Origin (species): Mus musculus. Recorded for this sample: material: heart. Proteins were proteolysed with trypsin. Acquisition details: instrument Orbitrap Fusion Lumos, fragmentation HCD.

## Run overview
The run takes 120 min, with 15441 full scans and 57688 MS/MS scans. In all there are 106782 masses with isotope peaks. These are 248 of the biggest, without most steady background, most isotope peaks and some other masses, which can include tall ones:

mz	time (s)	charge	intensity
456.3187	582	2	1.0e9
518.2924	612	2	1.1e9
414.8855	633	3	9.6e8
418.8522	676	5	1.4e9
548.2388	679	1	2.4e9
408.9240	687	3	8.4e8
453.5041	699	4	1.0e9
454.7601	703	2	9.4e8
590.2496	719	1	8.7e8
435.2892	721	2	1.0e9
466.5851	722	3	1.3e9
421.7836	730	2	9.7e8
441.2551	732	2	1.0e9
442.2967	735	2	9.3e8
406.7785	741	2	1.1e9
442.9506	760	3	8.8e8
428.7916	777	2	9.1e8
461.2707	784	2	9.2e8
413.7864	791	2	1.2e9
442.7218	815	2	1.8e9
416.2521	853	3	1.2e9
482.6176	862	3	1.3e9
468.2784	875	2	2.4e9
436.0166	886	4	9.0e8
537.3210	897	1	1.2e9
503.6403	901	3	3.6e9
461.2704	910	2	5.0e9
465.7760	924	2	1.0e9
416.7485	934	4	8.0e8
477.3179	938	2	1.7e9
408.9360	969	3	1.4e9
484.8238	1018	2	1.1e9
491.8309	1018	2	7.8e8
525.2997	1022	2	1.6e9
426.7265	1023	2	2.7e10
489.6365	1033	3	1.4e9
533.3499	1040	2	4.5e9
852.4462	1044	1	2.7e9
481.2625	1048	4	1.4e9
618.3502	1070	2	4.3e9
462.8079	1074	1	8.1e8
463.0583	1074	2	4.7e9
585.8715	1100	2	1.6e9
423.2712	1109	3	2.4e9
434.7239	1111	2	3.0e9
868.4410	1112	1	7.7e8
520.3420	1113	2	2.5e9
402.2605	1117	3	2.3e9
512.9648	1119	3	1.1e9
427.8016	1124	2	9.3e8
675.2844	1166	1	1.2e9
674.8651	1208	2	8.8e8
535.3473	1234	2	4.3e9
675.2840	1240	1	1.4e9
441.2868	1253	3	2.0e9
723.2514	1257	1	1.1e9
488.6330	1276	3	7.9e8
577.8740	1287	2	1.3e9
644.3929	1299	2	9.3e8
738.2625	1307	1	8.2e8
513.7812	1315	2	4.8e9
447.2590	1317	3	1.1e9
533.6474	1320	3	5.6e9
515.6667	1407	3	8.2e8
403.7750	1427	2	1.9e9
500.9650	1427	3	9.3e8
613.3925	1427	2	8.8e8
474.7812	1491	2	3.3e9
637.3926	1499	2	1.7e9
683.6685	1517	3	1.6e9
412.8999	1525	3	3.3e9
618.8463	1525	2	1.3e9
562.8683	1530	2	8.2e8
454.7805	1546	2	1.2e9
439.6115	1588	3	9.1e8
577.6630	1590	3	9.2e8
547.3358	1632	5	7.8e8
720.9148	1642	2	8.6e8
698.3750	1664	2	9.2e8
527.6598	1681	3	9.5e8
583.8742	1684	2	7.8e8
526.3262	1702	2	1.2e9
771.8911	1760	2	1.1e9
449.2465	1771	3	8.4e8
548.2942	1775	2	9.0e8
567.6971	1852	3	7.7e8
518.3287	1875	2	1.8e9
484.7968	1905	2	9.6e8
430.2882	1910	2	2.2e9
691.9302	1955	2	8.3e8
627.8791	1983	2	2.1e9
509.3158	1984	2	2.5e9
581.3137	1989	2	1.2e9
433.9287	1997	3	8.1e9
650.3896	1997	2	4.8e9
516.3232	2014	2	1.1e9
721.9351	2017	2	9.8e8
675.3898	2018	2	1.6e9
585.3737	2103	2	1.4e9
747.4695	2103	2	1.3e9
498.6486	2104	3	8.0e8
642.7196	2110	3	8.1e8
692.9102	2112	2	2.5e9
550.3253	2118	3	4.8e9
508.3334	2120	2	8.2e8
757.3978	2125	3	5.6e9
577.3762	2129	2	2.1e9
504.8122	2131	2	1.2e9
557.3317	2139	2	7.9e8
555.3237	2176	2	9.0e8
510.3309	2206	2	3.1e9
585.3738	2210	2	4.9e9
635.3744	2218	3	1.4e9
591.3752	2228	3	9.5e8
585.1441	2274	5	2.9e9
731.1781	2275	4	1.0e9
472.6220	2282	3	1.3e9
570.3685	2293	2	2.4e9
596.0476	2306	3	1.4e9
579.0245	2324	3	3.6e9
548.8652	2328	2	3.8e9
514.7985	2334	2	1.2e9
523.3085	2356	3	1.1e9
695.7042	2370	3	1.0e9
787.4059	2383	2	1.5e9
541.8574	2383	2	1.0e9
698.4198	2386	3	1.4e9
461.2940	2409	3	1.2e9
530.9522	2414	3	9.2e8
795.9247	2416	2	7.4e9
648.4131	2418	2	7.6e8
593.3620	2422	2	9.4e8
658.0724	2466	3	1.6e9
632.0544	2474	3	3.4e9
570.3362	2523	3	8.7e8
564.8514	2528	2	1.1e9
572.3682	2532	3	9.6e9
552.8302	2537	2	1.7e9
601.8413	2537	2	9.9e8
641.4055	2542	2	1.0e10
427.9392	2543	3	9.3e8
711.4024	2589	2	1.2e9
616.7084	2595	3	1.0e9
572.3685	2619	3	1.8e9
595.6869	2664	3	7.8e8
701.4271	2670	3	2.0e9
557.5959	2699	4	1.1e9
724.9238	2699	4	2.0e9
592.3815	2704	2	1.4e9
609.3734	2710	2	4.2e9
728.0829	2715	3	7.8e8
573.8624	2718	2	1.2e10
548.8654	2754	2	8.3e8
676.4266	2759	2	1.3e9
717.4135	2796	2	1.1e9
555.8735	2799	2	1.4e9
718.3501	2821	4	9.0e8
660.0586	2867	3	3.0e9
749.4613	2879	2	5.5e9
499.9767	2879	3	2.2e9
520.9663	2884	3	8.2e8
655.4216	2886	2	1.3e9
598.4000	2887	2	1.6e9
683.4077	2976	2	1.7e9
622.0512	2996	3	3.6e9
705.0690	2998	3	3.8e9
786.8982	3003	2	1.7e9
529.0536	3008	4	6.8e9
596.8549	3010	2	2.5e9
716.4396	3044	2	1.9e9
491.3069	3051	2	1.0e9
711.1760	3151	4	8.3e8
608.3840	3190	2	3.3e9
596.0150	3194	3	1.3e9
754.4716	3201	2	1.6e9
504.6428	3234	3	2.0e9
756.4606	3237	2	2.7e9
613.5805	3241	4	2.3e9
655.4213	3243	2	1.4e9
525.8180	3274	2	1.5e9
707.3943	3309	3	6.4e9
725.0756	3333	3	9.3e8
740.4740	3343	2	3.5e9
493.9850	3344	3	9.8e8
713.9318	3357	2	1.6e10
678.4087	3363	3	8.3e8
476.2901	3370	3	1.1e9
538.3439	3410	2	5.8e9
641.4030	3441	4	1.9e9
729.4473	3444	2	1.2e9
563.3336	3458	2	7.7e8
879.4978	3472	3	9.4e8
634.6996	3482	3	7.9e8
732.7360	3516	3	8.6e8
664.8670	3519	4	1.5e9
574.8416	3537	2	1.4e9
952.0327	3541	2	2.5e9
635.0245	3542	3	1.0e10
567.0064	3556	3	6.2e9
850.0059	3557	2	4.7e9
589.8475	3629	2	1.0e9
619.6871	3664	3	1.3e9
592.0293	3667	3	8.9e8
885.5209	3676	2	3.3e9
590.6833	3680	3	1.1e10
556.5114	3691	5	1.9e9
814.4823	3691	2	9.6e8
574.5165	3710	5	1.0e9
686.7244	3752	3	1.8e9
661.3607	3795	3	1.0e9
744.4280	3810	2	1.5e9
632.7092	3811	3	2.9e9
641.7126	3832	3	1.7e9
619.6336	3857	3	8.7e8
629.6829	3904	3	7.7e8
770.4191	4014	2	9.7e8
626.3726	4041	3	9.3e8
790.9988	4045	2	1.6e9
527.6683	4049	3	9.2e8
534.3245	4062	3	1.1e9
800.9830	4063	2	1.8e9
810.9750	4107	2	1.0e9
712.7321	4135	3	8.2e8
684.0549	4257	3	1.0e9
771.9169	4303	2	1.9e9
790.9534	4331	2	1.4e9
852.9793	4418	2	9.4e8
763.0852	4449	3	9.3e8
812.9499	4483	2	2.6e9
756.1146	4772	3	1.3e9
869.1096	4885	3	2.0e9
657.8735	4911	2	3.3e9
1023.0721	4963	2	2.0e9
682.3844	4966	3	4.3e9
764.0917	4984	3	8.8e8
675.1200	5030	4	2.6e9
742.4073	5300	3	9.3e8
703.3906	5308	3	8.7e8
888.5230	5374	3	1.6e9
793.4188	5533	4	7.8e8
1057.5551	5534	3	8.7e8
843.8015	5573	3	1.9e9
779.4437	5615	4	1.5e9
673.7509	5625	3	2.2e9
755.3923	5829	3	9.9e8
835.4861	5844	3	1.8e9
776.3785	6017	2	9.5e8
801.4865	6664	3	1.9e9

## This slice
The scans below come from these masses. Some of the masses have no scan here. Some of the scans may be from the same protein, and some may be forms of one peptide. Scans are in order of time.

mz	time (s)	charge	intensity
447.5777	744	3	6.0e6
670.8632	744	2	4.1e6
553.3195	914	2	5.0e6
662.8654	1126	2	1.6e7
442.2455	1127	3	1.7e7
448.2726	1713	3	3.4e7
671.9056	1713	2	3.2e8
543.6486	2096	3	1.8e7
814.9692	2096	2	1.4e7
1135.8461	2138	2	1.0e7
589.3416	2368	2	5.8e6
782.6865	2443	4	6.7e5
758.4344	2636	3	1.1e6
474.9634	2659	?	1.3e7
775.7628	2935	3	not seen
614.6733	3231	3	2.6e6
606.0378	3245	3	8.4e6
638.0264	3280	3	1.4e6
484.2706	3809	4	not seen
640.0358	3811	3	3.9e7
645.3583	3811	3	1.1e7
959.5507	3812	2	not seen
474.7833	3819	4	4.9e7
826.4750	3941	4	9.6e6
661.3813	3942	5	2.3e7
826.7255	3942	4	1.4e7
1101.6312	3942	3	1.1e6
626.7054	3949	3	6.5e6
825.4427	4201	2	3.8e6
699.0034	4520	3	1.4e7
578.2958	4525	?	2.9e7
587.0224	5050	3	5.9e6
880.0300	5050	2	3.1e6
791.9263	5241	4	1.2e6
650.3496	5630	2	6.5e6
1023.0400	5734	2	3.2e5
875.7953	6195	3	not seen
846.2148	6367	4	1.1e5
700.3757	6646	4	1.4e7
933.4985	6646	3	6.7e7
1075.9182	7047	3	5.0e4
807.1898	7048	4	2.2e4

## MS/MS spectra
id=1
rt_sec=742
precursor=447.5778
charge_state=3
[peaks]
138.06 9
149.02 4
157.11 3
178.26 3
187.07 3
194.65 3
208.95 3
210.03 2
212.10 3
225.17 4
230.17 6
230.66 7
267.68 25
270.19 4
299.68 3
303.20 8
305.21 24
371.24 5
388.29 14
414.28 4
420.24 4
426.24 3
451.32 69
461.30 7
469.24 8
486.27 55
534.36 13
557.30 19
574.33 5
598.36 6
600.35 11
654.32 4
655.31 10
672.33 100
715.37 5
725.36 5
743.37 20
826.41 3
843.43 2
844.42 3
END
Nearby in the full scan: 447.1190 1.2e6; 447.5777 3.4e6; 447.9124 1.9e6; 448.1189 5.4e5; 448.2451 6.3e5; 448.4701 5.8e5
Plausible peptides:
1. RLTDADAM(+15.99)K(+304.21) (firm)
From: ATP synthase F(1) complex subunit alpha, mitochondrial (Atp5f1a, Q03265)
Labelled peaks: 187.07 is int(DA), 267.68 is y2-CH4SO 2+, 270.19 is b2, 299.68 is y2 2+, 305.21 is tag ion, 371.24 is b3, 426.24 is parent-CH4SO 3+, 451.32 is y1, 469.24 is b4-NH3, 486.27 is b4, 534.36 is y2-CH4SO, 557.30 is b5, 598.36 is y2, 654.32 is b6-H2O, 655.31 is b6-NH3, 672.33 is b6, 715.37 is a7, 725.36 is b7-H2O, 743.37 is b7, 826.41 is b8-CH4SO

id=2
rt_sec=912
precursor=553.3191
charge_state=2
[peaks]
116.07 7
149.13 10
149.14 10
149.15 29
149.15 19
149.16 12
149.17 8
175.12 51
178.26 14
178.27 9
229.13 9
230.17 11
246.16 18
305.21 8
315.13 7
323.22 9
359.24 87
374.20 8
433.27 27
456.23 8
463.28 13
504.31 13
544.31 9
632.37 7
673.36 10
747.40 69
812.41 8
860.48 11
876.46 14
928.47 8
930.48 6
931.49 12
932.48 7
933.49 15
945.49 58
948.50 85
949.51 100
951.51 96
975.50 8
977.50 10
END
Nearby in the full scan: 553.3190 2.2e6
Plausible peptides:
1. (+304.21)-QAQDLAR (firm)
From: GTPase HRas (Hras, Q61411)
Labelled peaks: 175.12 is y1, 229.13 is y2-NH3, 246.16 is y2, 305.21 is tag ion, 315.13 is int(AQD), 359.24 is y3, 433.27 is b1, 504.31 is b2, 544.31 is parent-H2O 2+, 632.37 is b3, 673.36 is y6, 747.40 is b4, 860.48 is b5

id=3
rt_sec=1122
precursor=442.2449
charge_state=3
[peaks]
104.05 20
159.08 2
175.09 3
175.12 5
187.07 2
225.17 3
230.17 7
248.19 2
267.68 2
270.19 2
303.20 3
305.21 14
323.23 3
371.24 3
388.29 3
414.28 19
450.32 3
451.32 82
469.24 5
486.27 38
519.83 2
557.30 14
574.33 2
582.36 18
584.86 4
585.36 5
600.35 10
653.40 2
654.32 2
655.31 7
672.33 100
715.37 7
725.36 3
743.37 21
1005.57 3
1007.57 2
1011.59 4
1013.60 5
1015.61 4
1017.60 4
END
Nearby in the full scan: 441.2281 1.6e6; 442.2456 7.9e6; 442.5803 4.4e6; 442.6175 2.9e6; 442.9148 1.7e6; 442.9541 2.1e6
Relative to scan 1, this peptide measures about 16.00 Da lighter. Shared peaks include that scan's b2, b3, b4, b5, b6, b7 and y1. Moved by the same mass: scan 1's y2 to 582.36.
Plausible peptides:
1. RLTDADAMK(+304.21) (firm)
From: ATP synthase F(1) complex subunit alpha, mitochondrial (Atp5f1a, Q03265)
Labelled peaks: 104.05 is imm. M, 159.08 is int(DA-CO), 187.07 is int(DA), 270.19 is b2, 305.21 is tag ion, 371.24 is b3, 451.32 is y1, 469.24 is b4-NH3, 486.27 is b4, 557.30 is b5, 582.36 is y2, 653.40 is y3, 654.32 is b6-H2O, 655.31 is b6-NH3, 672.33 is b6, 715.37 is a7, 725.36 is b7-H2O, 743.37 is b7

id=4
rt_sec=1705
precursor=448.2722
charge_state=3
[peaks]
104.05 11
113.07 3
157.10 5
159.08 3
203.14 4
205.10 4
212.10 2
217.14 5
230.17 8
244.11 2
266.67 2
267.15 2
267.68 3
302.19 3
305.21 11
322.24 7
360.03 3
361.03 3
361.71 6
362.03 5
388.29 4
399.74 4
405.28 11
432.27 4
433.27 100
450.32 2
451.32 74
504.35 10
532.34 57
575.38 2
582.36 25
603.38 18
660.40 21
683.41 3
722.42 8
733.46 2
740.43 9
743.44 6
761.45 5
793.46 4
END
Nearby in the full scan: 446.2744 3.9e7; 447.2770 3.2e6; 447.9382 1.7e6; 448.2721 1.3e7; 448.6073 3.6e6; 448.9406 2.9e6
Plausible peptides:
1. (+304.21)-QVAGTMK(+304.21) (firm)
From: ATP synthase F(1) complex subunit alpha, mitochondrial (Atp5f1a, Q03265)
Labelled peaks: 104.05 is imm. M, 159.08 is int(GT), 305.21 is tag ion, 361.71 is y4-H2O 2+, 405.28 is a1, 433.27 is b1, 451.32 is y1, 504.35 is a2, 532.34 is b2, 575.38 is a3, 582.36 is y2, 603.38 is b3, 660.40 is b4, 683.41 is y3, 722.42 is y4-H2O, 733.46 is a5, 740.43 is y4, 743.44 is b5-H2O, 761.45 is b5, 793.46 is y5-H2O

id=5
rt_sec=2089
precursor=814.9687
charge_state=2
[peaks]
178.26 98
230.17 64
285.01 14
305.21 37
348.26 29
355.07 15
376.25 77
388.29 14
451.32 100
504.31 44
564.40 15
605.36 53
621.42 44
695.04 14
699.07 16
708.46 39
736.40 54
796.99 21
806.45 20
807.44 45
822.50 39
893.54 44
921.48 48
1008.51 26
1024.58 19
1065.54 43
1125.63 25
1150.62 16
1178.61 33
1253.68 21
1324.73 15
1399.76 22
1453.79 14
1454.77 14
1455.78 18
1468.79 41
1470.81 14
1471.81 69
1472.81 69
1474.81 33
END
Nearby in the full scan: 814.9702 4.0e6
Plausible peptides:
1. (+304.21)-AQTMANSGIK(+304.21) (firm)
From: Aminoacyl tRNA synthase complex-interacting multifunctional protein 1 (Aimp1, P31230)
Labelled peaks: 305.21 is tag ion, 348.26 is a1, 376.25 is b1, 451.32 is y1, 504.31 is b2, 564.40 is y2, 605.36 is b3, 621.42 is y3, 708.46 is y4, 736.40 is b4, 806.45 is parent-NH3 2+, 807.44 is b5, 822.50 is y5, 893.54 is y6, 921.48 is b6, 1008.51 is b7, 1024.58 is y7, 1065.54 is b8, 1125.63 is y8, 1150.62 is a9, 1178.61 is b9, 1253.68 is y9

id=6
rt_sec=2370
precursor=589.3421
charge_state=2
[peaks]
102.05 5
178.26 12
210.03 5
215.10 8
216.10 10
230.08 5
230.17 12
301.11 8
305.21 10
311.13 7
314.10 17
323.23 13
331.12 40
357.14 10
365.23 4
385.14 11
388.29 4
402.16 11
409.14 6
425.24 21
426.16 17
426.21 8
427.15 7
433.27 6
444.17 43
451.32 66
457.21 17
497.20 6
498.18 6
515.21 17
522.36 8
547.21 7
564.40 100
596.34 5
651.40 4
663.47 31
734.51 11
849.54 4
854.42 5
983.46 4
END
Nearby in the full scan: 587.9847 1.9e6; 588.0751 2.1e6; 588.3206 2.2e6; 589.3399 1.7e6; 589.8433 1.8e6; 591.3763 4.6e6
Plausible peptides:
1. (+42.01)-ATNDAVLK(+304.21) (firm)
From: Aminoacyl tRNA synthase complex-interacting multifunctional protein 1 (Aimp1, P31230)
Labelled peaks: 215.10 is b2, 216.10 is int(TN), 230.08 is int(ND), 301.11 is int(NDA), 305.21 is tag ion, 311.13 is b3-H2O, 331.12 is int(TND), 402.16 is int(TNDA), 426.16 is b4-H2O, 427.15 is b4-NH3, 444.17 is b4, 451.32 is y1, 497.20 is b5-H2O, 498.18 is b5-NH3, 515.21 is b5, 564.40 is y2, 663.47 is y3, 734.51 is y4, 849.54 is y5

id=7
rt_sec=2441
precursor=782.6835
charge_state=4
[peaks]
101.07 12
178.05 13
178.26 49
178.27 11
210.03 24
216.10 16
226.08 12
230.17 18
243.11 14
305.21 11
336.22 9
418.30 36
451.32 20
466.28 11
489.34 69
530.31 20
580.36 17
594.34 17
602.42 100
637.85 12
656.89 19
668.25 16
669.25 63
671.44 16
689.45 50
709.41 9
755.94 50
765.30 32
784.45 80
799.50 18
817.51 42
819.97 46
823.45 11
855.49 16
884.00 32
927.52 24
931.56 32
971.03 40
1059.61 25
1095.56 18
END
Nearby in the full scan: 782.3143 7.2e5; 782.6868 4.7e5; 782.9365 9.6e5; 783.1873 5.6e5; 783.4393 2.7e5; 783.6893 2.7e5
Plausible peptides:
1. (+304.21)-LALSQNQQSSGAAGPTGK(+304.21)NEEK(+304.21) (firm)
From: Luc7-like protein 3 (Luc7l3, Q5SUF2)
Labelled peaks: 101.07 is imm. Q, 216.10 is int(SQ), 243.11 is int(QN), 305.21 is tag ion, 418.30 is b1, 451.32 is y1, 489.34 is b2, 580.36 is y2, 602.42 is b3, 656.89 is y6 2+, 671.44 is b4-H2O, 689.45 is b4, 709.41 is y3, 755.94 is y8 2+, 784.45 is y9 2+, 799.50 is b5-H2O, 817.51 is b5, 819.97 is y10 2+, 823.45 is y4, 855.49 is y11 2+, 884.00 is y12 2+, 927.52 is y13 2+, 931.56 is b6, 971.03 is y14 2+, 1059.61 is b7

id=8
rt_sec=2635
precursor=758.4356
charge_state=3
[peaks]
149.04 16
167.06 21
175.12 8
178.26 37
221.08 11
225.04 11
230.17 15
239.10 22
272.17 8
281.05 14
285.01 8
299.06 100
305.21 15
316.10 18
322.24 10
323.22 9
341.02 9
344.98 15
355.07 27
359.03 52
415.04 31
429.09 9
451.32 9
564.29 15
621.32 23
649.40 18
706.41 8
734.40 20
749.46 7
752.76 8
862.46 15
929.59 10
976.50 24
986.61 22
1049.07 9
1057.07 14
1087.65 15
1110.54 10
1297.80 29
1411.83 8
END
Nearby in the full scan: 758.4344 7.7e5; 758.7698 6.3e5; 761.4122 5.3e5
Plausible peptides:
1. (+304.21)-SGDGLQNPLTGPQK(+304.21)PR (firm)
From: SH2 domain-containing protein 4A (Sh2d4a, Q9D7V1)
Labelled peaks: 175.12 is y1, 272.17 is y2, 305.21 is tag ion, 564.29 is b3, 621.32 is b4, 649.40 is y9 2+, 706.41 is y10 2+, 734.40 is b5, 752.76 is parent-NH3 3+, 862.46 is b6, 929.59 is y5, 976.50 is b7, 986.61 is y6, 1087.65 is y7, 1297.80 is y9, 1411.83 is y10

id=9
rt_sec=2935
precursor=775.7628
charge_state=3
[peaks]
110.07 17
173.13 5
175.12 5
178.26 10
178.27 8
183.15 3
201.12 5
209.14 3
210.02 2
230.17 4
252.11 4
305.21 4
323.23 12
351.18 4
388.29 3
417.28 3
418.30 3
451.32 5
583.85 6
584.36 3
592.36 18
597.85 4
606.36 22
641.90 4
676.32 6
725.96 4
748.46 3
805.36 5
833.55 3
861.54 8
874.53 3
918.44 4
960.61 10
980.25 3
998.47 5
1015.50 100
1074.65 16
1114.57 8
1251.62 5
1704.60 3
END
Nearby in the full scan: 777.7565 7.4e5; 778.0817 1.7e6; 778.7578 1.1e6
Plausible peptides:
1. (+304.21)-TVVSGLVNHVPLEQMQNR (firm)
From: Aminoacyl tRNA synthase complex-interacting multifunctional protein 1 (Aimp1, P31230)
Labelled peaks: 110.07 is imm. H, 175.12 is y1, 252.11 is int(NH), 305.21 is tag ion, 351.18 is int(VNH), 597.85 is b9-NH3 2+, 606.36 is b9 2+, 676.32 is y5, 748.46 is b5, 805.36 is y6, 833.55 is a6, 861.54 is b6, 918.44 is y7, 960.61 is b7, 998.47 is y8-NH3, 1015.50 is y8, 1074.65 is b8, 1114.57 is y9, 1251.62 is y10

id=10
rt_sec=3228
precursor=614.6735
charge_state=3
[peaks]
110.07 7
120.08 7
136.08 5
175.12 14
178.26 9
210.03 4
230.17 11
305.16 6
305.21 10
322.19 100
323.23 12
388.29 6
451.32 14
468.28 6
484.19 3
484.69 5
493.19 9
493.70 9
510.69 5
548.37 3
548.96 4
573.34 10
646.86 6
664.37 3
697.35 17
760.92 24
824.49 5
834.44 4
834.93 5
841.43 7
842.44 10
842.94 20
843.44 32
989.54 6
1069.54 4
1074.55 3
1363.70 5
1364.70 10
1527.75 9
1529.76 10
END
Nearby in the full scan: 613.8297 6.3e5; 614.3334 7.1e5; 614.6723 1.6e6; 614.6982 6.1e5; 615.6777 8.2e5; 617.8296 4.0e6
Plausible peptides:
1. (+304.21)-YNDYK(+304.21)LDFR (firm)
From: Serrate RNA effector molecule homolog (Srrt, Q99MR6)
Labelled peaks: 120.08 is imm. F, 136.08 is imm. Y, 175.12 is y1, 305.16 is y2-NH3, 305.21 is tag ion, 322.19 is y2, 468.28 is b1, 573.34 is y6 2+, 646.86 is b5 2+, 697.35 is b3, 760.92 is b7 2+, 824.49 is int(DYK(+304.21)L)

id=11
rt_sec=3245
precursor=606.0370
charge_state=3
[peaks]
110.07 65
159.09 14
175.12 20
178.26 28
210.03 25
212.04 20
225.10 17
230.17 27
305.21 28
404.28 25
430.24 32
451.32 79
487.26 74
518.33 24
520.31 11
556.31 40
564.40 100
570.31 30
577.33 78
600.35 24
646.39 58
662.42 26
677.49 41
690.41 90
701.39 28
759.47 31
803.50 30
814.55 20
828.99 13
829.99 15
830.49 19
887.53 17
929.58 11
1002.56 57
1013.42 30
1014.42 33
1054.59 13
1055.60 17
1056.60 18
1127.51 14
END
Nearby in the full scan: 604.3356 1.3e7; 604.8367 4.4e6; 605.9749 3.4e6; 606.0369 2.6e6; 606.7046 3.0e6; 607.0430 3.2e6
Plausible peptides:
1. (+304.21)-VNQIQDHLLK(+304.21) (firm)
From: TBC1 domain family member 5 (Tbc1d5, Q80XQ2)
Labelled peaks: 110.07 is imm. H, 305.21 is tag ion, 404.28 is b1, 451.32 is y1, 518.33 is b2, 564.40 is y2, 570.31 is b7 2+, 646.39 is b3, 677.49 is y3, 759.47 is b4, 814.55 is y4, 887.53 is b5, 929.58 is y5, 1002.56 is b6

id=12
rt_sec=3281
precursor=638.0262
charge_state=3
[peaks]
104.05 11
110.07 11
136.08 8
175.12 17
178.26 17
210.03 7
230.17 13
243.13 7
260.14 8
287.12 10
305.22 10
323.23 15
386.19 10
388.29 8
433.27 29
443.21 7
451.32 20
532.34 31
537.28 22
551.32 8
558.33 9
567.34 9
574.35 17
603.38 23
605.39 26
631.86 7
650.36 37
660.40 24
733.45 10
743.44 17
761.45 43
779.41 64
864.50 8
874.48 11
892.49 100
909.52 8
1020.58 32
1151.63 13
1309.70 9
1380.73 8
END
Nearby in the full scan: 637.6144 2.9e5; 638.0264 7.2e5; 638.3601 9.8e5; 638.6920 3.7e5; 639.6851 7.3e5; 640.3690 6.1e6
Plausible peptides:
1. QVAGTMK(+304.21)LELAQYR (good)
From: ATP synthase F(1) complex subunit alpha, mitochondrial (Atp5f1a, Q03265)
Labelled peaks: 104.05 is imm. M, 136.08 is imm. Y, 175.12 is y1, 243.13 is int(LE), 305.22 is tag ion, 537.28 is y4, 558.33 is b8-H2O 2+, 567.34 is b8 2+, 631.86 is b9 2+, 650.36 is y5, 779.41 is y6, 874.48 is y7-H2O, 892.49 is y7, 1020.58 is b7

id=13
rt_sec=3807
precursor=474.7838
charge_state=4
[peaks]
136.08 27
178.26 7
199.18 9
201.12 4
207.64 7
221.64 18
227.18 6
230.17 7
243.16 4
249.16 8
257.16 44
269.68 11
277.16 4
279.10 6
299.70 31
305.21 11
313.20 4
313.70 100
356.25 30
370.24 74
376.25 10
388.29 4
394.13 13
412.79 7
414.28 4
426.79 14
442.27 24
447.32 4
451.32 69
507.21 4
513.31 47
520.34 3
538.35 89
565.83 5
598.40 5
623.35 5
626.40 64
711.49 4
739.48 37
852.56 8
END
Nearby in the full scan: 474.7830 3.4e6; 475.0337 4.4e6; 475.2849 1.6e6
Plausible peptides:
1. (+304.21)-HALIIYDDLSK(+304.21) (firm)
From: ATP synthase F(1) complex subunit alpha, mitochondrial (Atp5f1a, Q03265)
Labelled peaks: 136.08 is imm. Y, 199.18 is int(LI-CO), 201.12 is int(LS), 221.64 is b1 2+, 227.18 is int(LI), 249.16 is int(IY-CO), 257.16 is b2 2+, 269.68 is y2 2+, 277.16 is int(IY), 279.10 is int(YD), 305.21 is tag ion, 313.70 is b3 2+, 370.24 is b4 2+, 394.13 is int(YDD), 414.28 is a1, 426.79 is b5 2+, 442.27 is b1, 451.32 is y1, 507.21 is int(IYDD), 513.31 is b2, 520.34 is y2-H2O, 538.35 is y2, 565.83 is b7 2+, 598.40 is a3, 623.35 is b8 2+, 626.40 is b3, 711.49 is a4, 739.48 is b4, 852.56 is b5

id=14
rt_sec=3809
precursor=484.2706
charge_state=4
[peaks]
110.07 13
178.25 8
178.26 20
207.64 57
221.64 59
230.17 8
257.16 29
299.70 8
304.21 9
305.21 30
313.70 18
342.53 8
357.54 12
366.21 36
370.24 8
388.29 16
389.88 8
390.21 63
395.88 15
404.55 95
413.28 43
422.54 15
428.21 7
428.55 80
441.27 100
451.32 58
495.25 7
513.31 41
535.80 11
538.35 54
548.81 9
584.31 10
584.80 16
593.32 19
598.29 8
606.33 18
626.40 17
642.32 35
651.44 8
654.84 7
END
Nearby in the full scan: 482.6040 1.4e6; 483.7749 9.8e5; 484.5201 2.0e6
Relative to scan 13, this peptide measures about 37.95 Da heavier. Shared peaks include scan 13's b1 2+, b2, b2 2+, b3, b3 2+, b4 2+, y1 and y2. Moved by the same mass, divided by the ion's charge: scan 13's b8 2+ to 642.32.
Plausible peptides:
1. (+304.21)-HALIIYDDLSK(+304.21), carrying a calcium ion in place of two protons (+37.947 Da) at an undetermined site (good)
From: ATP synthase F(1) complex subunit alpha, mitochondrial (Atp5f1a, Q03265)
Labelled peaks: 110.07 is imm. H, 221.64 is b1 2+, 257.16 is b2 2+, 305.21 is tag ion, 313.70 is b3 2+, 370.24 is b4 2+, 451.32 is y1, 513.31 is b2, 538.35 is y2, 598.29 is y7 2+, 626.40 is b3, 642.32 is b8 2+, 651.44 is y3, 654.84 is y8 2+

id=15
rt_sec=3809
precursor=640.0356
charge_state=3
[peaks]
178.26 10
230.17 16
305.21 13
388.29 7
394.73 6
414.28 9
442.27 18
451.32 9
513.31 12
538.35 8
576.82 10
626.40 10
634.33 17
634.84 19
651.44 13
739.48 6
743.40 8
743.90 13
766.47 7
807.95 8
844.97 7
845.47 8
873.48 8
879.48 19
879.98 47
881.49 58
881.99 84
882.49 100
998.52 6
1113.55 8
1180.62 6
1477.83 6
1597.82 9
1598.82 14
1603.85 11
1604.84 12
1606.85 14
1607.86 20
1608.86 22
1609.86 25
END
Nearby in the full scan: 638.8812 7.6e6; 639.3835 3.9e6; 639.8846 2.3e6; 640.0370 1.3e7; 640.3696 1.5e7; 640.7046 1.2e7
Plausible peptides: unidentified

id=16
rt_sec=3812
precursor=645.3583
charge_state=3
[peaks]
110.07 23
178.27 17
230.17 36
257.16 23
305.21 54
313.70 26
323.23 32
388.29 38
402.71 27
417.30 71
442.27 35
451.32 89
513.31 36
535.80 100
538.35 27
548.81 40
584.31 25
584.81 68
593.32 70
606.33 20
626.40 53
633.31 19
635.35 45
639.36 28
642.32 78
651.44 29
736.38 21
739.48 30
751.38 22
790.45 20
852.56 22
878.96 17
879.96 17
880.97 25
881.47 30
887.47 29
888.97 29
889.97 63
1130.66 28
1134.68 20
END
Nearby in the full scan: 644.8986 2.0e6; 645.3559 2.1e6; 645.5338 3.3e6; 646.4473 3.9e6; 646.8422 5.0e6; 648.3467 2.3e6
The same neutral mass as scan 14, in a different charge state and at about the same time. Shared peaks include scan 14's b2, b2 2+, b3, b3 2+, b8 2+, y1, y2 and y3.
Plausible peptides:
1. (+304.21)-HALIIYDDLSK(+304.21), carrying a calcium ion in place of two protons (+37.947 Da) at an undetermined site (good)
From: ATP synthase F(1) complex subunit alpha, mitochondrial (Atp5f1a, Q03265)
Labelled peaks: 110.07 is imm. H, 257.16 is b2 2+, 305.21 is tag ion, 313.70 is b3 2+, 402.71 is y4 2+, 442.27 is b1, 451.32 is y1, 513.31 is b2, 538.35 is y2, 626.40 is b3, 633.31 is b8-H2O 2+, 639.36 is parent-H2O 3+, 642.32 is b8 2+, 651.44 is y3, 739.48 is b4, 852.56 is b5, 1130.66 is b7

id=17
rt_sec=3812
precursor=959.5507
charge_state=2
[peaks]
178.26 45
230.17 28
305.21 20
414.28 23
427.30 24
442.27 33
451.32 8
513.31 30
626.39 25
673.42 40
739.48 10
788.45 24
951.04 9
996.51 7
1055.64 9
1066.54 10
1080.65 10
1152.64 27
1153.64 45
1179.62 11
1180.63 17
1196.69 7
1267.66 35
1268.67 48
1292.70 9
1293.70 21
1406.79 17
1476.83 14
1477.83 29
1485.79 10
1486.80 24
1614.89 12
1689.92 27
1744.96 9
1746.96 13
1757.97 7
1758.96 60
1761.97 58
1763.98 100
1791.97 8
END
Compared with scan 13, this peptide measures about 21.98 Da heavier. Shared peaks include that scan's b1, b2, b3, b4 and y1.
Plausible peptides:
1. (+304.21)-HALIIYDDLSK(+304.21) + a sodium ion in place of a proton (+21.982 Da) (site open) (good)
From: ATP synthase F(1) complex subunit alpha, mitochondrial (Atp5f1a, Q03265)
Labelled peaks: 305.21 is tag ion, 414.28 is a1, 442.27 is b1, 451.32 is y1, 513.31 is b2, 626.39 is b3, 739.48 is b4, 951.04 is parent-NH3 2+, 1066.54 is y6, 1152.64 is b7, 1179.62 is y7, 1267.66 is b8, 1268.67 is b8 13C, 1292.70 is y8, 1476.83 is y10

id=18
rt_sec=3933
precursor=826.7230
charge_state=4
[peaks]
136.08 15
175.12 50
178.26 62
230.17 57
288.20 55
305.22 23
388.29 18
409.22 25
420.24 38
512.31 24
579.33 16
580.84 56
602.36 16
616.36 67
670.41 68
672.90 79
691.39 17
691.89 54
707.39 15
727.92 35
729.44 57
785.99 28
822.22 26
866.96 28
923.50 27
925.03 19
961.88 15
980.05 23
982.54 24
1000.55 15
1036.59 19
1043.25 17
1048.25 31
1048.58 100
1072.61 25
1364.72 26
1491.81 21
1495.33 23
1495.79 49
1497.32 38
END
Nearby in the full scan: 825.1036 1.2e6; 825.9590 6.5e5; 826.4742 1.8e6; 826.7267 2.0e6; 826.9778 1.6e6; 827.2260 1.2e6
Plausible peptides:
1. (+304.21)-DNGK(+304.21)HALIIYDDLSK(+304.21)QAVAYR isolated at M+1 (firm)
From: ATP synthase F(1) complex subunit alpha, mitochondrial (Atp5f1a, Q03265)
Labelled peaks: 136.08 is imm. Y, 175.12 is y1, 305.22 is tag ion, 409.22 is y3, 420.24 is b1, 512.31 is b4 2+, 579.33 is y5, 580.84 is b5 2+, 616.36 is b6 2+, 670.41 is y9 2+, 672.90 is b7 2+, 691.39 is y15 3+, 707.39 is y6, 727.92 is y10 2+, 729.44 is b8 2+, 785.99 is b9 2+, 822.22 is parent-NH3 4+, 866.96 is y12 2+, 923.50 is y13 2+, 925.03 is b11 2+, 961.88 is y20 3+, 980.05 is y14 2+, 982.54 is b12 2+, 1036.59 is y15 2+

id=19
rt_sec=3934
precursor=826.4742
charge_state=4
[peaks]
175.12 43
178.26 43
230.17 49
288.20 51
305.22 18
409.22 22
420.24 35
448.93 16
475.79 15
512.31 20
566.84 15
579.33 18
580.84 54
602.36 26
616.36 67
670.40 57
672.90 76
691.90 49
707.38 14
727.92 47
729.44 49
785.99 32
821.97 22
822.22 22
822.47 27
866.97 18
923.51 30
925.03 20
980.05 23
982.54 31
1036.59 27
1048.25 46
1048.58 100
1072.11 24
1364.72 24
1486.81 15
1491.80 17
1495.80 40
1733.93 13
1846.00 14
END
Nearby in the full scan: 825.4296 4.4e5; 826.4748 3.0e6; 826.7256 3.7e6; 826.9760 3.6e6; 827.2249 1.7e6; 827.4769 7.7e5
Plausible peptides:
1. (+304.21)-DNGK(+304.21)HALIIYDDLSK(+304.21)QAVAYR (firm)
From: ATP synthase F(1) complex subunit alpha, mitochondrial (Atp5f1a, Q03265)
Labelled peaks: 175.12 is y1, 305.22 is tag ion, 409.22 is y3, 420.24 is b1, 448.93 is b7 3+, 512.31 is b4 2+, 579.33 is y5, 580.84 is b5 2+, 616.36 is b6 2+, 670.40 is y9 2+, 672.90 is b7 2+, 707.38 is y6, 727.92 is y10 2+, 729.44 is b8 2+, 785.99 is b9 2+, 821.97 is parent-H2O 4+, 822.22 is parent-NH3 4+, 822.47 is parent-NH3 4+ 13C, 866.97 is y12 2+, 923.51 is y13 2+, 925.03 is b11 2+, 980.05 is y14 2+, 982.54 is b12 2+, 1036.59 is y15 2+, 1072.11 is y16 2+, 1846.00 is y13

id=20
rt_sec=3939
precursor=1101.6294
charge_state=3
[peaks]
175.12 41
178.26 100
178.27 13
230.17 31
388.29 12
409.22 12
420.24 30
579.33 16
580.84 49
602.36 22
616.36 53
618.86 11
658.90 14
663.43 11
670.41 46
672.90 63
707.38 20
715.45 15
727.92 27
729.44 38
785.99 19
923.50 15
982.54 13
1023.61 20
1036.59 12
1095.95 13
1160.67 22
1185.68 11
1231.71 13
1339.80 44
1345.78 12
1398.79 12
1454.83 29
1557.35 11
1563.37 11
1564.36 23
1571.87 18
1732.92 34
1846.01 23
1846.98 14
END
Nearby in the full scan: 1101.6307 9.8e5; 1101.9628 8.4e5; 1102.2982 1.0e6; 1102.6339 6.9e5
Same neutral mass as scan 19, at another charge and at about the same time. The peaks in common include that scan's y3, y5, y6, y9 2+, y10 2+, y13, y13 2+ and y15 2+.
Plausible peptides:
1. (+304.21)-DNGK(+304.21)HALIIYDDLSK(+304.21)QAVAYR (firm)
From: ATP synthase F(1) complex subunit alpha, mitochondrial (Atp5f1a, Q03265)
Labelled peaks: 175.12 is y1, 409.22 is y3, 420.24 is b1, 579.33 is y5, 580.84 is b5 2+, 616.36 is b6 2+, 670.41 is y9 2+, 672.90 is b7 2+, 707.38 is y6, 727.92 is y10 2+, 729.44 is b8 2+, 785.99 is b9 2+, 923.50 is y13 2+, 982.54 is b12 2+, 1023.61 is b4, 1036.59 is y15 2+, 1095.95 is parent-NH3 3+, 1160.67 is b5, 1231.71 is b6, 1339.80 is y9, 1454.83 is y10, 1732.92 is y12, 1846.01 is y13

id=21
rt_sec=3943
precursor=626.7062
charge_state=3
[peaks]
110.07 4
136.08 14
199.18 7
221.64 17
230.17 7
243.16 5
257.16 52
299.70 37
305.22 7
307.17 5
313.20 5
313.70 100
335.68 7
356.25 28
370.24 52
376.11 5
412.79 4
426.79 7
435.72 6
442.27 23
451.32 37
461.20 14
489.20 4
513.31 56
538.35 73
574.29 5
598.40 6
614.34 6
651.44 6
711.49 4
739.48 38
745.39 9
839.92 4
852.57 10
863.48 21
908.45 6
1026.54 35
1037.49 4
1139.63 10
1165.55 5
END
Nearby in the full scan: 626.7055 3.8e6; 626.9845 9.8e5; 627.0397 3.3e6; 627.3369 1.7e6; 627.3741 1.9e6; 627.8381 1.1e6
Plausible peptides:
1. (+304.21)-HALIIYD(-18.01)DLSK(+304.21) (tentative)
2. (+304.21)-HALIIYDD(-18.01)LSK(+304.21) (tentative)
From: ATP synthase F(1) complex subunit alpha, mitochondrial (Atp5f1a, Q03265)
Labelled peaks (best match): 110.07 is imm. H, 136.08 is imm. Y, 221.64 is b1 2+, 257.16 is b2 2+, 305.22 is tag ion, 313.70 is b3 2+, 370.24 is b4 2+, 376.11 is int(YD(-18.01)D), 426.79 is b5 2+, 442.27 is b1, 451.32 is y1, 489.20 is int(IYD(-18.01)D), 513.31 is b2, 538.35 is y2, 598.40 is a3, 614.34 is b8 2+, 651.44 is y3, 711.49 is a4, 739.48 is b4, 852.57 is b5, 863.48 is y5, 1026.54 is y6, 1139.63 is y7

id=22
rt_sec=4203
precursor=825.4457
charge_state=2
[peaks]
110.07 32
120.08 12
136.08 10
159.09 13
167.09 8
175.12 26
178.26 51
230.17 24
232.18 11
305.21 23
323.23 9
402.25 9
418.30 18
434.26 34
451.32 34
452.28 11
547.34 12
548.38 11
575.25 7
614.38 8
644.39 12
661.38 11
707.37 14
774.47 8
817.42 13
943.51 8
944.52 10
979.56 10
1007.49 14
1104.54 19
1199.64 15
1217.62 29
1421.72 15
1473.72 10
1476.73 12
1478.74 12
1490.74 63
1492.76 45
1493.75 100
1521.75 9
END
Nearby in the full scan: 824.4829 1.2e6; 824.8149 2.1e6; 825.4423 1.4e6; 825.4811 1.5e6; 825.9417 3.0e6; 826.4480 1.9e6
Plausible peptides:
1. (+304.21)-EIC(+57.02)WNLQNIR (fair)
From: Serrate RNA effector molecule homolog (Srrt, Q99MR6), if the peptide is right
Labelled peaks: 159.09 is imm. W, 175.12 is y1, 305.21 is tag ion, 402.25 is y3, 434.26 is b1, 547.34 is b2, 707.37 is b3, 943.51 is y7, 1007.49 is b5

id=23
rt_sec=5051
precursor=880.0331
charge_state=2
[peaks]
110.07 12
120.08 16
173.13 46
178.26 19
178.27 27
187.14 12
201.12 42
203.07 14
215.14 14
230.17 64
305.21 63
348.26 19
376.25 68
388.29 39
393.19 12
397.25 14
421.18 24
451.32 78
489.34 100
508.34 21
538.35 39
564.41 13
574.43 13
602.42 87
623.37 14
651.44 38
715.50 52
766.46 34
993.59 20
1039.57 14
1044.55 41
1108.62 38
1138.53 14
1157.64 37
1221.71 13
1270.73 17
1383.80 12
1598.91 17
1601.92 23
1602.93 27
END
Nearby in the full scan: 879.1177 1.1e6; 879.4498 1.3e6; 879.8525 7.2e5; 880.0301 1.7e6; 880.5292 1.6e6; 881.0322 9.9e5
Compared with scan 13, this peptide measures about 137.05 Da lighter. Recurring here: scan 13's y1 and y2. Shifted by that mass: that scan's b2 to 376.25 (b1 here), b3 to 489.34 (b2 here), b4 to 602.42 (b3 here), b5 to 715.50 (b4 here).
Plausible peptides:
1. (+304.21)-ALIIYDDLSK(+304.21) (firm)
From: ATP synthase F(1) complex subunit alpha, mitochondrial (Atp5f1a, Q03265)
Labelled peaks: 173.13 is int(LS-CO), 201.12 is int(LS), 305.21 is tag ion, 348.26 is a1, 376.25 is b1, 451.32 is y1, 489.34 is b2, 538.35 is y2, 574.43 is a3, 602.42 is b3, 651.44 is y3, 715.50 is b4, 766.46 is y4, 993.59 is b6, 1044.55 is y6, 1108.62 is b7, 1157.64 is y7, 1221.71 is b8, 1270.73 is y8, 1383.80 is y9

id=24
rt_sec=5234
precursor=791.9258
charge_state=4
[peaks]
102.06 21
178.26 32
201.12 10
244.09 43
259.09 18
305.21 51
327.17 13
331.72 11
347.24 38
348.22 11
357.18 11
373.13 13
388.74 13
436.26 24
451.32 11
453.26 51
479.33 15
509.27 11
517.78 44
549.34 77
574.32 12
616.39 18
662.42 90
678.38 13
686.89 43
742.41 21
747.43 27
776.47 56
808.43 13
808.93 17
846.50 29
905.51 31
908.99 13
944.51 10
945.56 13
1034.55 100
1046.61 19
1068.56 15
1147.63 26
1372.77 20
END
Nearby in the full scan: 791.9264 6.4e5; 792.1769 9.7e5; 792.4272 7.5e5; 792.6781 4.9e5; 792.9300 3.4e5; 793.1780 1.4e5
Plausible peptides: unknown

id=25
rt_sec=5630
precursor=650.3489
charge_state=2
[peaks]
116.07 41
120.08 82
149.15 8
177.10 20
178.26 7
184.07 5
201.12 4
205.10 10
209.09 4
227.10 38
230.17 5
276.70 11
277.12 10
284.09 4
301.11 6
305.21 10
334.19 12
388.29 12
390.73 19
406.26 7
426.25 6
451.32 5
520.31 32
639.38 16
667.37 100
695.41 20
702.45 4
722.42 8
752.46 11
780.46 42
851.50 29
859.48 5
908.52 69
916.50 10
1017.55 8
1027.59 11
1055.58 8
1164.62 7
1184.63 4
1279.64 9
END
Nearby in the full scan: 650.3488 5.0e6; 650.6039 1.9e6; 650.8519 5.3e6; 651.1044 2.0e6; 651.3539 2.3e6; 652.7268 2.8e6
Plausible peptides:
1. (+304.21)-TNFLAGFEP (firm)
From: ATP synthase F(1) complex subunit alpha, mitochondrial (Atp5f1a, Q03265)
Labelled peaks: 116.07 is y1, 120.08 is imm. F, 177.10 is int(GF-CO), 205.10 is int(GF), 227.10 is y2-H2O, 277.12 is int(FE), 305.21 is tag ion, 406.26 is b1, 520.31 is b2, 639.38 is a3, 667.37 is b3, 752.46 is a4, 780.46 is b4, 851.50 is b5, 908.52 is b6, 1027.59 is a7, 1055.58 is b7, 1184.63 is b8

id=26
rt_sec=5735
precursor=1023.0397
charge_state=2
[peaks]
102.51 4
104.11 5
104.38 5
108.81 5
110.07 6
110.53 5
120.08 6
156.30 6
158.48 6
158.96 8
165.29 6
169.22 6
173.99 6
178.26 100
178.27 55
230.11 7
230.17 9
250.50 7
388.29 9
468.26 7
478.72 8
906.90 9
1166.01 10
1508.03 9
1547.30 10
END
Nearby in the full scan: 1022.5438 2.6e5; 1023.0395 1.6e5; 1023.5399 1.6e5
Plausible peptides: unknown

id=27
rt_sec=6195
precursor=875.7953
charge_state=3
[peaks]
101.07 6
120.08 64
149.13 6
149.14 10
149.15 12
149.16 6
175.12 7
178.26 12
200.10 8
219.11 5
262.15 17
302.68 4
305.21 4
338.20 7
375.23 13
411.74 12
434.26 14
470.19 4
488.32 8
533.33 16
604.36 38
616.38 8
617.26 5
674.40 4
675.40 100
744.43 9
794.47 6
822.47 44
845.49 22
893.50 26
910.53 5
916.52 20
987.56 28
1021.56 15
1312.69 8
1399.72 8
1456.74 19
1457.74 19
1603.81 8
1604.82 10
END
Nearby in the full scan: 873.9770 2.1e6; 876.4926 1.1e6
Plausible peptides: not identified

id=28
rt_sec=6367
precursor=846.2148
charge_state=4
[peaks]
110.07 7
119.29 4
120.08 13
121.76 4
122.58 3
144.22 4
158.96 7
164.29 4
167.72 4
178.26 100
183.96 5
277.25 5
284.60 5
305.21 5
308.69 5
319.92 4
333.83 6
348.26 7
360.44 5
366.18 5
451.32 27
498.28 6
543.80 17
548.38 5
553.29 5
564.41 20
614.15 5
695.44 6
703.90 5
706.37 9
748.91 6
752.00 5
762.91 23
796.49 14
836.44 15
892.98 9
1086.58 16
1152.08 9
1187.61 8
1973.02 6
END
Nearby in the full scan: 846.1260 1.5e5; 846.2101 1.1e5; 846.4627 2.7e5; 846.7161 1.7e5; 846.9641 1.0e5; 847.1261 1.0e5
Plausible peptides:
1. (+304.21)-RDGGIPADPNNIFLSTGASDAIVTMLK(+304.21) (good)
From: Alanine aminotransferase 1 (Gpt, Q8QZR5)
Labelled peaks: 120.08 is imm. F, 305.21 is tag ion, 451.32 is y1, 543.80 is b8 2+, 564.41 is y2, 695.44 is y3, 706.37 is b11 2+, 762.91 is b12 2+, 796.49 is y4, 836.44 is b13 2+, 892.98 is b14 2+, 1086.58 is b8, 1152.08 is b20 2+, 1187.61 is b21 2+, 1973.02 is b16

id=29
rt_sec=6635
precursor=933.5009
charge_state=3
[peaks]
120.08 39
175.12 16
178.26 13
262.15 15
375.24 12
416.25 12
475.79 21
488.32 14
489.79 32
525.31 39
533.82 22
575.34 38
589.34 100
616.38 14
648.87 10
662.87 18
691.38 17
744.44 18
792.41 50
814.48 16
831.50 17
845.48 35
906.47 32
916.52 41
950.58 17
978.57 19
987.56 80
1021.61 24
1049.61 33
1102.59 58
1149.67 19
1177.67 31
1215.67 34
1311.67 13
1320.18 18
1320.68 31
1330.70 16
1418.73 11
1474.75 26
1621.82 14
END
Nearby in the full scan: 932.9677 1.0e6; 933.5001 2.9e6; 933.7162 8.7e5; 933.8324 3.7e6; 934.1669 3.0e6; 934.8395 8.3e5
Plausible peptides:
1. (+304.21)-REVAAFAQFGSDLDAATQQLLSR (firm)
From: ATP synthase F(1) complex subunit alpha, mitochondrial (Atp5f1a, Q03265)
Labelled peaks: 120.08 is imm. F, 175.12 is y1, 262.15 is y2, 375.24 is y3, 416.25 is b5 2+, 488.32 is y4, 489.79 is b6 2+, 525.31 is b7 2+, 589.34 is b8 2+, 616.38 is y5, 662.87 is b9 2+, 691.38 is b10 2+, 744.44 is y6, 792.41 is b12 2+, 814.48 is b5-NH3, 831.50 is b5, 845.48 is y7, 906.47 is b14 2+, 916.52 is y8, 950.58 is a6, 978.57 is b6, 987.56 is y9, 1021.61 is a7, 1049.61 is b7, 1102.59 is y10, 1149.67 is a8, 1177.67 is b8, 1215.67 is y11, 1330.70 is y12, 1474.75 is y14, 1621.82 is y15

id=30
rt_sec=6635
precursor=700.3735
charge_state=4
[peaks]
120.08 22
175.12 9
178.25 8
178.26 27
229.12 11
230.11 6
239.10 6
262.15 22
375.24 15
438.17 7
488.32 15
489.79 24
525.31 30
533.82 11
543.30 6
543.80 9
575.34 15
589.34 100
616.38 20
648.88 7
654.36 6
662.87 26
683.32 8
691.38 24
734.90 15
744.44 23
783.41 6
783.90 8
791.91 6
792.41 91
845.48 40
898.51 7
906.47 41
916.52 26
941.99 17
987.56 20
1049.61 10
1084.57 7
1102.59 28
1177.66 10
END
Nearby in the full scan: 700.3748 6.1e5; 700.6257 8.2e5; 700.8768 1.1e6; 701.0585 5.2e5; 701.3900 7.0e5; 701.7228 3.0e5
Same neutral mass as scan 29, at another charge and at about the same time. Recurring here: scan 29's y3, y4, y5, y6, y7, y8, y9 and y10.
Plausible peptides:
1. (+304.21)-REVAAFAQFGSDLDAATQQLLSR (firm)
From: ATP synthase F(1) complex subunit alpha, mitochondrial (Atp5f1a, Q03265)
Labelled peaks: 120.08 is imm. F, 175.12 is y1, 229.12 is int(EV), 230.11 is int(TQ), 262.15 is y2, 375.24 is y3, 488.32 is y4, 489.79 is b6 2+, 525.31 is b7 2+, 589.34 is b8 2+, 616.38 is y5, 654.36 is b9-NH3 2+, 662.87 is b9 2+, 691.38 is b10 2+, 734.90 is b11 2+, 744.44 is y6, 783.41 is b12-H2O 2+, 783.90 is b12-NH3 2+, 792.41 is b12 2+, 845.48 is y7, 898.51 is y8-H2O, 906.47 is b14 2+, 916.52 is y8, 941.99 is b15 2+, 987.56 is y9, 1049.61 is b7, 1084.57 is y10-H2O, 1102.59 is y10, 1177.66 is b8

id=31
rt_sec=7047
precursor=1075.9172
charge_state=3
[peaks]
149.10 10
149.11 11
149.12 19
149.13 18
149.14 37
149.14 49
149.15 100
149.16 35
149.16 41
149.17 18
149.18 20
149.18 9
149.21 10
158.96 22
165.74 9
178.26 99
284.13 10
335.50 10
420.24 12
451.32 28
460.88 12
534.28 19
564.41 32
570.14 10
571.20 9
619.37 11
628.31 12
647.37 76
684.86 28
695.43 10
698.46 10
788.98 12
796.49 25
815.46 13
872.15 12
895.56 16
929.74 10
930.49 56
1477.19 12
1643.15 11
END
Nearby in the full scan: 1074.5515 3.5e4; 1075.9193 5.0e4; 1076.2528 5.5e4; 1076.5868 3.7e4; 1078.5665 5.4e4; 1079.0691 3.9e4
Relative to scan 28, the neutral mass is about 156.10 Da lighter. Recurring here: scan 28's y1, y2 and y4. Shifted by that mass: scan 28's b8 to 930.49 (b7 here).
Plausible peptides:
1. (+304.21)-DGGIPADPNNIFLSTGASDAIVTMLK(+304.21) (good)
From: Alanine aminotransferase 1 (Gpt, Q8QZR5)
Labelled peaks: 284.13 is int(PAD), 420.24 is b1, 451.32 is y1, 534.28 is b3, 564.41 is y2, 619.37 is a4, 647.37 is b4, 796.49 is y4, 815.46 is b6, 895.56 is y5, 930.49 is b7

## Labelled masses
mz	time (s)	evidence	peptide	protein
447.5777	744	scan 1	RLTDADAM(+15.99)K(+304.21)	Atp5f1a
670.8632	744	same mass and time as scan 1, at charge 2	RLTDADAM(+15.99)K(+304.21)	Atp5f1a
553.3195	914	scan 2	(+304.21)-QAQDLAR	Hras
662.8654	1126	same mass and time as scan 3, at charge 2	RLTDADAMK(+304.21)	Atp5f1a
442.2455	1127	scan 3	RLTDADAMK(+304.21)	Atp5f1a
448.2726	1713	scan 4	(+304.21)-QVAGTMK(+304.21)	Atp5f1a
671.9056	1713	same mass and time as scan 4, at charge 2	(+304.21)-QVAGTMK(+304.21)	Atp5f1a
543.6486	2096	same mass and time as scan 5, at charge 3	(+304.21)-AQTMANSGIK(+304.21)	Aimp1
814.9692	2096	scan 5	(+304.21)-AQTMANSGIK(+304.21)	Aimp1
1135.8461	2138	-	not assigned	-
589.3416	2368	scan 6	(+42.01)-ATNDAVLK(+304.21)	Aimp1
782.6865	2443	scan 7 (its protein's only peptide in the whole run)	(+304.21)-LALSQNQQSSGAAGPTGK(+304.21)NEEK(+304.21)	Luc7l3 (rests on one peptide)
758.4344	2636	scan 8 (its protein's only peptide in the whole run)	(+304.21)-SGDGLQNPLTGPQK(+304.21)PR	Sh2d4a (rests on one peptide)
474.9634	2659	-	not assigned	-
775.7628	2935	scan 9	(+304.21)-TVVSGLVNHVPLEQMQNR	Aimp1
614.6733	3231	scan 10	(+304.21)-YNDYK(+304.21)LDFR	Srrt
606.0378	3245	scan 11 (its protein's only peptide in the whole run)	(+304.21)-VNQIQDHLLK(+304.21)	Tbc1d5 (rests on one peptide)
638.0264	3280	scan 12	QVAGTMK(+304.21)LELAQYR	Atp5f1a
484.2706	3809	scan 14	(+304.21)-HALIIYDDLSK(+304.21) + a calcium ion in place of two protons (+37.947 Da) (site open)	Atp5f1a
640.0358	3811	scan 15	not assigned	-
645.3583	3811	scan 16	(+304.21)-HALIIYDDLSK(+304.21) and a calcium ion in place of two protons (+37.947 Da), position not fixed by the fragments	Atp5f1a
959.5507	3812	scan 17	(+304.21)-HALIIYDDLSK(+304.21) plus a sodium ion in place of a proton (+21.982 Da), site not determined	Atp5f1a
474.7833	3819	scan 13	(+304.21)-HALIIYDDLSK(+304.21)	Atp5f1a
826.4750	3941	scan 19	(+304.21)-DNGK(+304.21)HALIIYDDLSK(+304.21)QAVAYR	Atp5f1a
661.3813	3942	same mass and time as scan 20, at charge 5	(+304.21)-DNGK(+304.21)HALIIYDDLSK(+304.21)QAVAYR	Atp5f1a
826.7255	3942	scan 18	(+304.21)-DNGK(+304.21)HALIIYDDLSK(+304.21)QAVAYR isolated at M+1	Atp5f1a
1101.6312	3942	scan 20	(+304.21)-DNGK(+304.21)HALIIYDDLSK(+304.21)QAVAYR	Atp5f1a
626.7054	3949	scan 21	(+304.21)-HALIIYD(-18.01)DLSK(+304.21) (site uncertain)	Atp5f1a
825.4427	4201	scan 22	(+304.21)-EIC(+57.02)WNLQNIR (uncertain)	Srrt, if the peptide is right
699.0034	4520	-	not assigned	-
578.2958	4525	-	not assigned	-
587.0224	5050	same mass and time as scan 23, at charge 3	(+304.21)-ALIIYDDLSK(+304.21)	Atp5f1a
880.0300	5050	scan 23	(+304.21)-ALIIYDDLSK(+304.21)	Atp5f1a
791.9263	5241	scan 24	not assigned	-
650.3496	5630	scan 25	(+304.21)-TNFLAGFEP	Atp5f1a
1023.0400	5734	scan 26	not assigned	-
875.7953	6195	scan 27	not assigned	-
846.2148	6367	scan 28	(+304.21)-RDGGIPADPNNIFLSTGASDAIVTMLK(+304.21)	Gpt
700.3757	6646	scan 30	(+304.21)-REVAAFAQFGSDLDAATQQLLSR	Atp5f1a
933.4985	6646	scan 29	(+304.21)-REVAAFAQFGSDLDAATQQLLSR	Atp5f1a
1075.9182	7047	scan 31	(+304.21)-DGGIPADPNNIFLSTGASDAIVTMLK(+304.21)	Gpt
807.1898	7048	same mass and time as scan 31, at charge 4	(+304.21)-DGGIPADPNNIFLSTGASDAIVTMLK(+304.21)	Gpt

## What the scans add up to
- Scans 1, 3, 4, 12, 13, 14, 16, 17, 18, 19, 20, 21, 23, 25, 29 and 30: 8 peptides of ATP synthase F(1) complex subunit alpha, mitochondrial (Atp5f1a, Q03265). These scans cover residues 262-270, 302-322, 428-463 and 545-553 of its 553 residues.
- Scans 5, 6 and 9: 3 peptides of Aminoacyl tRNA synthase complex-interacting multifunctional protein 1 (Aimp1, P31230). These scans cover residues 2-9, 186-203 and 301-310 of its 310 residues.
- Scans 28 and 31: 2 peptides of Alanine aminotransferase 1 (Gpt, Q8QZR5). These scans cover residues 143-169 of its 496 residues.